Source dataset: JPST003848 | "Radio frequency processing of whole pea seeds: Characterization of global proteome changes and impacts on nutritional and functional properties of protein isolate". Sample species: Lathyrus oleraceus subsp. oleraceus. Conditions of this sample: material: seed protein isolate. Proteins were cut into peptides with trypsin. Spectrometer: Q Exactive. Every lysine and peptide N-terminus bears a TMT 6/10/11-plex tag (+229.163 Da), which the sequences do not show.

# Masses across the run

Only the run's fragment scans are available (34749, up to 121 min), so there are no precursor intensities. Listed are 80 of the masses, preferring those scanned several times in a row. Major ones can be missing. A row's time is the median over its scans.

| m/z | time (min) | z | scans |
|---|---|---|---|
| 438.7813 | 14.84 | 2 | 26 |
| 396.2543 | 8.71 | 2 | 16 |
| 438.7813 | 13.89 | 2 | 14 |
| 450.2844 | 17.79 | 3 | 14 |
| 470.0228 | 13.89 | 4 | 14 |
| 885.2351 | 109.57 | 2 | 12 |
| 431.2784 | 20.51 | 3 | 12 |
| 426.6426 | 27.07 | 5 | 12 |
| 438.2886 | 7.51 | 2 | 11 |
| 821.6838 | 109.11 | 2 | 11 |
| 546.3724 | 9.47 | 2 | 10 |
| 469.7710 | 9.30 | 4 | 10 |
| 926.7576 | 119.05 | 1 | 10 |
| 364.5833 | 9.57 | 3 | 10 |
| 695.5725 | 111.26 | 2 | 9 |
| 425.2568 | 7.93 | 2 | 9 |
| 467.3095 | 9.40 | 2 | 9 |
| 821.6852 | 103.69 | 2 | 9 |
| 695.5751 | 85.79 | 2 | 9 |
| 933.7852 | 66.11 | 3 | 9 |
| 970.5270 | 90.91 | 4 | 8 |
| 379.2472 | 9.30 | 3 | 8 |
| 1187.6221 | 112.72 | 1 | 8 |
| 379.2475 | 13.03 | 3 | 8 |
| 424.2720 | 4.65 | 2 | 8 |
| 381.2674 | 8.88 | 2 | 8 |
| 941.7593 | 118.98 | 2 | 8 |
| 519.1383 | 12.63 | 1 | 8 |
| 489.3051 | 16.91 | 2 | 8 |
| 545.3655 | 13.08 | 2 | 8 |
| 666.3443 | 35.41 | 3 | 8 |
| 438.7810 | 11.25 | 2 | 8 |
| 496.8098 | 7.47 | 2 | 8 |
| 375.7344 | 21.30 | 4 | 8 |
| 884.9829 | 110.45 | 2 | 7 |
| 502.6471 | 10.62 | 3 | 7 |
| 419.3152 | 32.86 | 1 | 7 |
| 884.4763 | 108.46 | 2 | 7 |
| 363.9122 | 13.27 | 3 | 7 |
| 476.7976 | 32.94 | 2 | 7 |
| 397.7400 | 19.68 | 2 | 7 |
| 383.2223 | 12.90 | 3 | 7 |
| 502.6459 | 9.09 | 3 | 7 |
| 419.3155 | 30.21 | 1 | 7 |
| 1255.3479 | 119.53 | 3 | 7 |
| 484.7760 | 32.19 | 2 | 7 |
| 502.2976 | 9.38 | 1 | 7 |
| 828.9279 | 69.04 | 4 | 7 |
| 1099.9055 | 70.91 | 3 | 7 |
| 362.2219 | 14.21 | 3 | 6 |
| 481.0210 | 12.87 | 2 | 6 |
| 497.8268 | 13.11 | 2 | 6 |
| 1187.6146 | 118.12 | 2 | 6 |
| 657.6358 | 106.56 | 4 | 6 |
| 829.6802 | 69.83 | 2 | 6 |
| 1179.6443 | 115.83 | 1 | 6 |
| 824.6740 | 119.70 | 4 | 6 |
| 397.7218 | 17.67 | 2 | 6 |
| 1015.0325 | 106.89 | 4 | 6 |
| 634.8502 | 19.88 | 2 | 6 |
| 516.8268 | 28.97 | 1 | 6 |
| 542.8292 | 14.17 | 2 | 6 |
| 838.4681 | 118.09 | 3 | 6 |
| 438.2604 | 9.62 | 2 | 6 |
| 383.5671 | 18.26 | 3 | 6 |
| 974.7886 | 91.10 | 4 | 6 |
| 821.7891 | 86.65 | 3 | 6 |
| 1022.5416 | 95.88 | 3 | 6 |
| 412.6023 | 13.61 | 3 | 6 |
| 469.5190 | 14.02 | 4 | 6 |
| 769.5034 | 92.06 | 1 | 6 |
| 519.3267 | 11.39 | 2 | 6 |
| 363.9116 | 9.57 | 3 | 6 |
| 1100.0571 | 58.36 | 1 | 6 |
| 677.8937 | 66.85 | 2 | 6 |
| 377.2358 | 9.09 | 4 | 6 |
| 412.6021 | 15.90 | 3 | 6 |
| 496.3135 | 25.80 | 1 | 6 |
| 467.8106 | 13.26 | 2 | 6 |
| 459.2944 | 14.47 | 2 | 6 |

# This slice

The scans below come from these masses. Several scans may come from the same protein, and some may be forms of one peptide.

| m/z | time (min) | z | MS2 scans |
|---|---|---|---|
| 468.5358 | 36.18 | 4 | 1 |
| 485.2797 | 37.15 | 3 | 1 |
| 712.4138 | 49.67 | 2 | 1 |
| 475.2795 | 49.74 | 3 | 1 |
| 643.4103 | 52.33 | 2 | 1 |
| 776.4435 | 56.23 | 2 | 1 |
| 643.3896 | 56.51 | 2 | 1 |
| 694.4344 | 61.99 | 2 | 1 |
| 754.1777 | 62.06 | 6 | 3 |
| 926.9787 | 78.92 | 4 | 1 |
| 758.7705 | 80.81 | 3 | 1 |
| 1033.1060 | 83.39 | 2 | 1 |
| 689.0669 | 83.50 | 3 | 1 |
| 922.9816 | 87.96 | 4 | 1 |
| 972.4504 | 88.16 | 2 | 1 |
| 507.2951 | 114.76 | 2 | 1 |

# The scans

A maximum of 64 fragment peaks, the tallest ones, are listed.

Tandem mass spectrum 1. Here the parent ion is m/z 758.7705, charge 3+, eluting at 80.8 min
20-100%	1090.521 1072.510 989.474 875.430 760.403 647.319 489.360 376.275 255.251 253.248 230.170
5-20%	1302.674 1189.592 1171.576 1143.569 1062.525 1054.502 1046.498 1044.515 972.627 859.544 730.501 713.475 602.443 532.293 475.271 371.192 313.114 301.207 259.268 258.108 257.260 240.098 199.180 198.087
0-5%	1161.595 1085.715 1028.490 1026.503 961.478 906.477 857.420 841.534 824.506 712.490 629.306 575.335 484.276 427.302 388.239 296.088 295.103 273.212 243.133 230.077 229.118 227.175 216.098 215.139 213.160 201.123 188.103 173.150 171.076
Fragment ions:
mz,ion
376.275,y1+
489.360,y2+
602.443,y3+
730.501,y4+
859.544,y5+
972.627,y6+
1085.715,y7+
301.207,b1+
388.239,b2+
475.271,b3+
532.293,b4+
647.319,b5+
760.403,b6+
875.430,b7+
989.474,b8+
1090.521,b9+
1189.592,b10+
1302.674,b11+
712.490,y4-H2O+
713.475,y4-NH3+
841.534,y5-H2O+
629.306,b5-H2O+
857.420,b7-H2O+
1072.510,b9-H2O+
1171.576,b10-H2O+
273.212,a1+
961.478,a8+
1062.525,a9+
1161.595,a10+
188.103,NT-CO internal
198.087,NT-H2O internal
199.180,LI-CO internal
201.123,TV internal
213.160,VL internal
215.139,IE-CO internal
216.098,NT internal
227.175,LI internal
229.118,DL internal
230.077,DN internal
240.098,EQ-H2O internal
243.133,IE internal
258.108,EQ internal
371.192,IEQ internal
484.276,LIEQ internal
230.170,intact tag
Possible sequences:
1. ASSGDLDNTVLIEQILK 99%
Source protein: oligopeptidase A (KIW84_023900, A0A9D5BCB2)

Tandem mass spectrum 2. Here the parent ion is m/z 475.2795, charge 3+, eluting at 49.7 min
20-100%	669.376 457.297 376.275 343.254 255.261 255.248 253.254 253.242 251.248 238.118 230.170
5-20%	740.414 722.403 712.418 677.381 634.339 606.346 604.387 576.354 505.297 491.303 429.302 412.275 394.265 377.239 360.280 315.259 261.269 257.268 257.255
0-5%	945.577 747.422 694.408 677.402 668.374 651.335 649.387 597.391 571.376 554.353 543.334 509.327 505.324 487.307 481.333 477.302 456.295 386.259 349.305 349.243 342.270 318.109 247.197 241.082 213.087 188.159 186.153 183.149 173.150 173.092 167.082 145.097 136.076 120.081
Fragment ions:
mz,ion
376.275,y1+
576.354,y3+
677.402,y4+
377.239,b1+
505.297,b2+
634.339,b3+
747.422,b4+
487.307,y2-H2O+
349.243,a1+
477.302,a2+
606.346,a3+
712.418,precursor++
120.081,immonium F
230.170,intact tag
Possible sequences:
1. FQELTAEK 90%
Source protein: T-complex protein 1 subunit epsilon (KIW84_052782, A0A9D4WQZ2)

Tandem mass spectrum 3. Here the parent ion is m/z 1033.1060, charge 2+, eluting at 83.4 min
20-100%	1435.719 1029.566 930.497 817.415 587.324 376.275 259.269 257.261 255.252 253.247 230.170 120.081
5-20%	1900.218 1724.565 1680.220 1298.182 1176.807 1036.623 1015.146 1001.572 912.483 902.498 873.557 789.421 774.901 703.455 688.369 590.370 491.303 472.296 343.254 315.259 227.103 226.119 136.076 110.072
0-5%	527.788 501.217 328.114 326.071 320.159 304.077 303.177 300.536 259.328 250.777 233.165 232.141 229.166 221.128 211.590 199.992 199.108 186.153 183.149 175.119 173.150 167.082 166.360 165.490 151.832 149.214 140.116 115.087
Fragment ions:
mz,ion
376.275,y1+
491.303,y2+
590.370,y3+
703.455,y4+
873.557,y6+
1036.623,y7+
343.254,b1+
472.296,b2+
587.324,b3+
688.369,b4+
817.415,b5+
930.497,b6+
1029.566,b7+
912.483,b6-H2O+
315.259,a1+
789.421,a5+
902.498,a6+
1001.572,a7+
320.159,VYG internal
136.076,immonium Y
230.170,intact tag
Possible sequences:
1. LEDTELVYGIIVDK 90%
Source protein: T-complex protein 1 subunit epsilon (KIW84_052782, A0A9D4WQZ2)

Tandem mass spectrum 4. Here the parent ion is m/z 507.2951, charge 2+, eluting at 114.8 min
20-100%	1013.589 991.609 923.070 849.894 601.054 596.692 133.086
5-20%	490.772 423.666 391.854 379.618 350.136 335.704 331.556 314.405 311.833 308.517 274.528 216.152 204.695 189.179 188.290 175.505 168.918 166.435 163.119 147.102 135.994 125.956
Fragment ions: none made
Possible sequences: none found

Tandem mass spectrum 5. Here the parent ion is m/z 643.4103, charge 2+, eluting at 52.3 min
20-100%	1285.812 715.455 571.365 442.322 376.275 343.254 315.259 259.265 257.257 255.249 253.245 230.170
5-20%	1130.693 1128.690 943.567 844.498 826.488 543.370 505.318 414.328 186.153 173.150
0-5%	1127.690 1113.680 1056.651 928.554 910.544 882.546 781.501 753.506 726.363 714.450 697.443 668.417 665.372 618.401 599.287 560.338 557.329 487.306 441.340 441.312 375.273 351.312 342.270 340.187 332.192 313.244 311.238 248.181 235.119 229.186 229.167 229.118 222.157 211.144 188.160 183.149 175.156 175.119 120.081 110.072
Fragment ions:
mz,ion
376.275,y1+
505.318,y2+
618.401,y3+
715.455,y4+
844.498,y5+
943.567,y6+
343.254,b1+
442.322,b2+
571.365,b3+
668.417,b4+
781.501,b5+
910.544,b6+
487.306,y2-H2O+
697.443,y4-H2O+
826.488,y5-H2O+
315.259,a1+
414.328,a2+
543.370,a3+
753.506,a5+
882.546,a6+
1285.812,precursor+
340.187,EPL internal
230.170,intact tag
Possible sequences:
1. LVEPLEK 98%
Source protein: oligopeptidase A (KIW84_023900, A0A9D5BCB2)

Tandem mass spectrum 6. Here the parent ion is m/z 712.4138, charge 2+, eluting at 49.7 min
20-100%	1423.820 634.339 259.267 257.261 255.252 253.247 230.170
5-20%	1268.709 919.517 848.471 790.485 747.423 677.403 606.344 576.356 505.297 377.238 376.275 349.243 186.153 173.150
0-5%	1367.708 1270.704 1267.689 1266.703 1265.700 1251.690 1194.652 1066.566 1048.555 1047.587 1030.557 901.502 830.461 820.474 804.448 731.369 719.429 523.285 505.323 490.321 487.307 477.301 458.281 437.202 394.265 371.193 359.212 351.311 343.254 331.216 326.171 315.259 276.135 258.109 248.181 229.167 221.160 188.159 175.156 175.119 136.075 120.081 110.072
Same neutral mass as scan 2, in a different charge state and at about the same time. Shared peaks include scan 2's b1+, b2+, b3+, b4+, y1+, y3+ and y4+.
Fragment ions:
mz,ion
376.275,y1+
505.323,y2+
576.356,y3+
677.403,y4+
790.485,y5+
1047.587,y7+
377.238,b1+
505.297,b2+
634.339,b3+
747.423,b4+
848.471,b5+
1048.555,b7+
487.307,y2-H2O+
830.461,b5-H2O+
901.502,b6-H2O+
349.243,a1+
477.301,a2+
606.344,a3+
719.429,a4+
820.474,a5+
1423.820,precursor+
371.193,QEL internal
120.081,immonium F
230.170,intact tag
Possible sequences:
1. FQELTAEK 99%
Source protein: T-complex protein 1 subunit epsilon (KIW84_052782, A0A9D4WQZ2)

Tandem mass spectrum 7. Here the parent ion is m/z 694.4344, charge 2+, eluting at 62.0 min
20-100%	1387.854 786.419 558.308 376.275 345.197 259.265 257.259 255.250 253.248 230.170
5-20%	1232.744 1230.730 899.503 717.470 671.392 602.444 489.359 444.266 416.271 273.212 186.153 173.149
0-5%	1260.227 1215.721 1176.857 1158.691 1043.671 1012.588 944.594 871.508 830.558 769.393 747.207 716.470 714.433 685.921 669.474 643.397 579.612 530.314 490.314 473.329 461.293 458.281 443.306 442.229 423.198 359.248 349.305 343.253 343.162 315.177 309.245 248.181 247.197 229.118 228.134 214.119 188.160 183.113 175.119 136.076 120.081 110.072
Fragment ions:
mz,ion
376.275,y1+
489.359,y2+
602.444,y3+
717.470,y4+
830.558,y5+
944.594,y6+
1043.671,y7+
345.197,b1+
444.266,b2+
558.308,b3+
671.392,b4+
786.419,b5+
899.503,b6+
1012.588,b7+
359.248,y1-NH3+
769.393,b5-NH3+
416.271,a2+
530.314,a3+
643.397,a4+
871.508,a6+
685.921,precursor-NH3++
1387.854,precursor+
343.162,NLD internal
442.229,VNLD internal
230.170,intact tag
Possible sequences:
1. DVNLDLIK 99%
Source protein: T-complex protein 1 subunit epsilon (KIW84_052782, A0A9D4WQZ2)

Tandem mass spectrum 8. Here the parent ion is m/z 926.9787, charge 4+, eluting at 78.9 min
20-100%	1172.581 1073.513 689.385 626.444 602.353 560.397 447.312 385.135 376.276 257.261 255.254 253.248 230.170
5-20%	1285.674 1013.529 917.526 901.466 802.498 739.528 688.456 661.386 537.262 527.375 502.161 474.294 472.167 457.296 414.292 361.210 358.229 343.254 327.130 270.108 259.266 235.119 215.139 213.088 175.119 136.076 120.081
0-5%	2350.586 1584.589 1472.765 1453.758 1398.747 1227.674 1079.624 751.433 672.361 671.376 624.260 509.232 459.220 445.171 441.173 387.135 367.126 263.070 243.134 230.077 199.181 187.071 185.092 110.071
Fragment ions:
mz,ion
376.276,y1+
447.312,y2+
560.397,y3+
688.456,y4+
802.498,y5+
917.526,y6+
361.210,b1+
474.294,b2+
602.353,b3+
689.385,b4+
901.466,b6+
1073.513,b8+
1172.581,b9+
1285.674,b10+
1398.747,b11+
671.376,b4-H2O+
672.361,b4-NH3+
661.386,a4+
185.092,SP internal
213.088,PD internal
215.139,TI internal
230.077,ND internal
243.134,LE internal
263.070,M[Oxidation]D internal
270.108,PDG internal
385.135,PDGD internal
230.170,intact tag
Possible sequences:
1. MLQSPDGDVIISNDGATILEQM[Oxidation]DVDNQIAK 99%
Source protein: T-complex protein 1 subunit epsilon (KIW84_052782, A0A9D4WQZ2)

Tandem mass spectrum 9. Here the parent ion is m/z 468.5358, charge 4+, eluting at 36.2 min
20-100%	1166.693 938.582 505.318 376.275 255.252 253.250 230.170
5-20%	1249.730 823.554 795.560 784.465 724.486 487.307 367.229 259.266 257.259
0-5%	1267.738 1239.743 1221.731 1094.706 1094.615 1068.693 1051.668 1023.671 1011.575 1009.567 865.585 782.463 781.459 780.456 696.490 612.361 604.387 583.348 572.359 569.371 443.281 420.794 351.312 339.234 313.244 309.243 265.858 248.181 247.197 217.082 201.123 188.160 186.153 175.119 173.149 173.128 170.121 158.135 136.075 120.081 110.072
Fragment ions:
mz,ion
376.275,y1+
505.318,y2+
604.387,y3+
367.229,b1+
724.486,b2+
823.554,b3+
938.582,b4+
1051.668,b5+
1166.693,b6+
1267.738,b7+
487.307,y2-H2O+
1249.730,b7-H2O+
339.234,a1+
696.490,a2+
795.560,a3+
1023.671,a5+
1239.743,a7+
173.128,TV-CO internal
201.123,TV internal
217.082,DT internal
572.359,KVD internal
110.072,immonium H
230.170,intact tag
Possible sequences:
1. HKVDIDTVEK 99%
Source protein: T-complex protein 1 subunit epsilon (KIW84_052782, A0A9D4WQZ2)

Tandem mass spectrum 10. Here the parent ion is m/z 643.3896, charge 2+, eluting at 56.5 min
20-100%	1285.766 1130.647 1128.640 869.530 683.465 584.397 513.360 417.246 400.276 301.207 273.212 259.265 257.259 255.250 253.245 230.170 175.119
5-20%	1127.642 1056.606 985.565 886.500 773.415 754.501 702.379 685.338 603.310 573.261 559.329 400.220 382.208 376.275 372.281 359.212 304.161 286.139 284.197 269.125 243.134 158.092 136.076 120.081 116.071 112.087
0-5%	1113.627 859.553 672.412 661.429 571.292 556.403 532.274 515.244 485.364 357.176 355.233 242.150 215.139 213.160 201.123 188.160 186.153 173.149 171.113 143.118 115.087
Fragment ions:
mz,ion
175.119,y1+
304.161,y2+
417.246,y3+
532.274,y4+
603.310,y5+
702.379,y6+
773.415,y7+
886.500,y8+
985.565,y9+
301.207,b1+
400.276,b2+
513.360,b3+
584.397,b4+
683.465,b5+
754.501,b6+
869.530,b7+
158.092,y1-NH3+
400.220,y3-NH3+
515.244,y4-NH3+
273.212,a1+
372.281,a2+
485.364,a3+
556.403,a4+
1285.766,precursor+
143.118,AV-CO internal
171.113,AV internal
213.160,VL internal
215.139,LE-CO internal
242.150,AVA internal
243.134,LE internal
284.197,VLA internal
286.139,VAD internal
355.233,LAVA internal
357.176,AVAD internal
112.087,immonium R-NH3
230.170,intact tag
Possible sequences:
1. AVLAVADLER 99%
Source protein: T-complex protein 1 subunit epsilon (KIW84_052782, A0A9D4WQZ2)

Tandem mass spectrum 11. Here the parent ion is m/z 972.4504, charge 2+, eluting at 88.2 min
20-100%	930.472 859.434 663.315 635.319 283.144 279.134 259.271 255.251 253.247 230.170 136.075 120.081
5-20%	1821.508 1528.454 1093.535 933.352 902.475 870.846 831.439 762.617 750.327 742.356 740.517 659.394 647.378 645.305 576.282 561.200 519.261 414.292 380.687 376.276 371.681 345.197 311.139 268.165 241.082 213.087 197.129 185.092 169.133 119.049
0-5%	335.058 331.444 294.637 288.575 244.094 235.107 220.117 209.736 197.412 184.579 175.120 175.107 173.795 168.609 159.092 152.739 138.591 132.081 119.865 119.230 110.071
Fragment ions:
mz,ion
279.134,y2+
345.197,b1+
519.261,b3+
576.282,b4+
663.315,b5+
859.434,b7+
930.472,b8+
1093.535,b9+
645.305,b5-H2O+
742.356,b6-H2O+
635.319,a5+
831.439,a7+
902.475,a8+
169.133,PV-CO internal
185.092,SP internal
197.129,PV internal
213.087,DP internal
235.107,AY internal
268.165,PVA internal
283.144,YF-CO internal
311.139,YF internal
120.081,immonium F
136.075,immonium Y
230.170,intact tag
Possible sequences:
1. DSSGSPVAYFYFDPY 99%
Source protein: oligopeptidase A (KIW84_023900, A0A9D5BCB2)

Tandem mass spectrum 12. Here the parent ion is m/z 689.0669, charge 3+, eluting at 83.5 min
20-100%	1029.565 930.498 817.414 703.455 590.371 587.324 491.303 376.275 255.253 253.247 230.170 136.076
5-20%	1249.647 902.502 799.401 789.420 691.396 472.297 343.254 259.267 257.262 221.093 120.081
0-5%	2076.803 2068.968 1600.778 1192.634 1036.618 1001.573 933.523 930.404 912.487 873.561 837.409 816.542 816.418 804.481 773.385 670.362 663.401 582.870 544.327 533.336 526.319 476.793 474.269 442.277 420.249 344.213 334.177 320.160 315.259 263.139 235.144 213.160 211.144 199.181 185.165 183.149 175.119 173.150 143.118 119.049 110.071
Same neutral mass as scan 3, at another charge and at about the same time. Shared peaks include that scan's b6+, b7+, y1+, y2+, y3+, y4+, y6+ and y7+.
Fragment ions:
mz,ion
376.275,y1+
491.303,y2+
590.371,y3+
703.455,y4+
816.542,y5+
873.561,y6+
1036.618,y7+
343.254,b1+
472.297,b2+
587.324,b3+
817.414,b5+
930.498,b6+
1029.565,b7+
1192.634,b8+
1249.647,b9+
670.362,b4-H2O+
799.401,b5-H2O+
912.487,b6-H2O+
315.259,a1+
789.420,a5+
902.502,a6+
1001.573,a7+
185.165,LV-CO internal
213.160,LV internal
221.093,YG internal
235.144,VY-CO internal
263.139,VY internal
320.160,VYG internal
334.177,YGI internal
136.076,immonium Y
230.170,intact tag
Possible sequences:
1. LEDTELVYGIIVDK 99%
Source protein: T-complex protein 1 subunit epsilon (KIW84_052782, A0A9D4WQZ2)

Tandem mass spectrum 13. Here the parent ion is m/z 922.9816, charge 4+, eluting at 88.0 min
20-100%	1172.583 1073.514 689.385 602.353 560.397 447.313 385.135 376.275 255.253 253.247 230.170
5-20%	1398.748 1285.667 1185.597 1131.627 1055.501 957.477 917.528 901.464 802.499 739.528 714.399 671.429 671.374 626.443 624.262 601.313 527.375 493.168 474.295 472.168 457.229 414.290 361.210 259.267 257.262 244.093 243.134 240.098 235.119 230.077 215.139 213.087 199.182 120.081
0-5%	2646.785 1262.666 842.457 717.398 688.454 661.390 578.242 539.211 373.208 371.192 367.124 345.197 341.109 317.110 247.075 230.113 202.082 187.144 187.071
Against scan 8, the neutral mass is about 15.99 Da lighter. Shared peaks include scan 8's b10+, b11+, y1+, y2+, y3+, y4+, y5+ and y6+.
Fragment ions:
mz,ion
376.275,y1+
447.313,y2+
560.397,y3+
688.454,y4+
802.499,y5+
917.528,y6+
1131.627,y8+
1262.666,y9+
361.210,b1+
474.295,b2+
602.353,b3+
689.385,b4+
901.464,b6+
1073.514,b8+
1172.583,b9+
1285.667,b10+
1398.748,b11+
671.429,y4-NH3+
671.374,b4-H2O+
1055.501,b8-H2O+
661.390,a4+
187.144,TI-CO internal
202.082,SN internal
213.087,PD internal
215.139,TI internal
230.077,ND internal
230.113,GAT internal
243.134,LE internal
244.093,DGA internal
247.075,MD internal
317.110,SND internal
371.192,LEQ internal
385.135,PDGD internal
230.170,intact tag
Possible sequences:
1. MLQSPDGDVIISNDGATILEQMDVDNQIAK 90%
Source protein: T-complex protein 1 subunit epsilon (KIW84_052782, A0A9D4WQZ2)

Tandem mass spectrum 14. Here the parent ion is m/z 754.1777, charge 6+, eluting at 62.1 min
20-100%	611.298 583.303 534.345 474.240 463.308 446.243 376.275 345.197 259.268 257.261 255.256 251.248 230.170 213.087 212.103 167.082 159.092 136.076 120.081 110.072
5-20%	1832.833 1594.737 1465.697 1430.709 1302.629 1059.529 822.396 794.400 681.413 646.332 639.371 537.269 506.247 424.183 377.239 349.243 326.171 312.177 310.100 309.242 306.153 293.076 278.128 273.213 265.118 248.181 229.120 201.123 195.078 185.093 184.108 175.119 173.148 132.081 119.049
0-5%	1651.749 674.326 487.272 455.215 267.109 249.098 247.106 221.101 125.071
Fragment ions: none made
Possible sequences: unidentified

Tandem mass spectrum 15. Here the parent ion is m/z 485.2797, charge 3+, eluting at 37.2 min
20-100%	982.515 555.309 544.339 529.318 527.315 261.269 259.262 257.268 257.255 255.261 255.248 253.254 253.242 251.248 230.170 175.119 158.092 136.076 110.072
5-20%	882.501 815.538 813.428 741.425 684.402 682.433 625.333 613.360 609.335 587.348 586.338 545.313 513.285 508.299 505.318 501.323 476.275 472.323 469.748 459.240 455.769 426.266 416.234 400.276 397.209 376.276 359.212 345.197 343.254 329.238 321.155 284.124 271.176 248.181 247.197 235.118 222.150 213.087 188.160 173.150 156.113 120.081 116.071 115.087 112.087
Fragment ions:
mz,ion
175.119,y1+
472.323,y4+
587.348,y5+
684.402,y6+
882.501,y8+
222.150,b2++
982.515,b7+
158.092,y1-NH3+
271.176,y2-NH3+
426.266,b2-NH3+
555.309,b3-NH3+
544.339,a3+
284.124,PDA internal
397.209,PDAL internal
112.087,immonium R-NH3
230.170,intact tag
Possible sequences:
1. GREPTPDALLR 90%
Source protein: oligopeptidase A (KIW84_023900, A0A9D5BCB2)

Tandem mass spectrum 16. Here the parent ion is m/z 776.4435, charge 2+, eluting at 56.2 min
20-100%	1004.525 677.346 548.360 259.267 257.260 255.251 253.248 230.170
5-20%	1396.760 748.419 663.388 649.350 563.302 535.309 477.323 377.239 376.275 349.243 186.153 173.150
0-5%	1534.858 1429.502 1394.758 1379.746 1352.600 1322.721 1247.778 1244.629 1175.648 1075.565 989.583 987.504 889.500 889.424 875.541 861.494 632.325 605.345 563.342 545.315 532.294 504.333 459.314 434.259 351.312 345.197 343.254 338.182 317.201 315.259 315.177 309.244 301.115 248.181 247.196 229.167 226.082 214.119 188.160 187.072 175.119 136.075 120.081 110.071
Fragment ions:
mz,ion
376.275,y1+
477.323,y2+
548.360,y3+
663.388,y4+
875.541,y6+
989.583,y7+
1175.648,y9+
377.239,b1+
434.259,b2+
563.302,b3+
677.346,b4+
889.500,b6+
1004.525,b7+
1075.565,b8+
459.314,y2-H2O+
987.504,b7-NH3+
349.243,a1+
535.309,a3+
649.350,a4+
301.115,GEN internal
120.081,immonium F
230.170,intact tag
Possible sequences:
1. FGENVLDATK 99%
Source protein: oligopeptidase A (KIW84_023900, A0A9D5BCB2)

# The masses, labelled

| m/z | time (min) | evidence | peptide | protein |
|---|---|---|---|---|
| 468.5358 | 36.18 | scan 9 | HKVDIDTVEK | T-complex protein 1 subunit epsilon (A0A9D4WQZ2) |
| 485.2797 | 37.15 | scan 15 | GREPTPDALLR | oligopeptidase A (A0A9D5BCB2) |
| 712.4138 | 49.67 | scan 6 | FQELTAEK | T-complex protein 1 subunit epsilon (A0A9D4WQZ2) |
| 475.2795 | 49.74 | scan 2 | FQELTAEK | T-complex protein 1 subunit epsilon (A0A9D4WQZ2) |
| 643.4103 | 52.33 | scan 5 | LVEPLEK | oligopeptidase A (A0A9D5BCB2) |
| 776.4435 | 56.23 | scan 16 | FGENVLDATK | oligopeptidase A (A0A9D5BCB2) |
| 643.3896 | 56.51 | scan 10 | AVLAVADLER | T-complex protein 1 subunit epsilon (A0A9D4WQZ2) |
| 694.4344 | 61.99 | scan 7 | DVNLDLIK | T-complex protein 1 subunit epsilon (A0A9D4WQZ2) |
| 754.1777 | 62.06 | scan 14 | unassigned | - |
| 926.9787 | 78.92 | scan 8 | MLQSPDGDVIISNDGATILEQM[Oxidation]DVDNQIAK | T-complex protein 1 subunit epsilon (A0A9D4WQZ2) |
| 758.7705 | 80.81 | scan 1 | ASSGDLDNTVLIEQILK | oligopeptidase A (A0A9D5BCB2) |
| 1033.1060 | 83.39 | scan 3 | LEDTELVYGIIVDK | T-complex protein 1 subunit epsilon (A0A9D4WQZ2) |
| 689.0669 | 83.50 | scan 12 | LEDTELVYGIIVDK | T-complex protein 1 subunit epsilon (A0A9D4WQZ2) |
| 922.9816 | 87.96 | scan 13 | MLQSPDGDVIISNDGATILEQMDVDNQIAK | T-complex protein 1 subunit epsilon (A0A9D4WQZ2) |
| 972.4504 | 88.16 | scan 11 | DSSGSPVAYFYFDPY | oligopeptidase A (A0A9D5BCB2) |
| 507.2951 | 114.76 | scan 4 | unassigned | - |

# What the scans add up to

- Scans 1, 5, 11, 15 and 16: 5 peptides of oligopeptidase A (KIW84_023900, A0A9D5BCB2). These scans cover residues 145-151, 259-268, 343-359, 495-509 and 769-779 of its 787 residues.
- Scans 2, 3, 6, 7, 8, 9, 10, 12 and 13: 6 peptides of T-complex protein 1 subunit epsilon (KIW84_052782, A0A9D4WQZ2). These scans cover residues 56-85, 188-197, 199-206, 215-228, 260-269 and 341-348 of its 535 residues.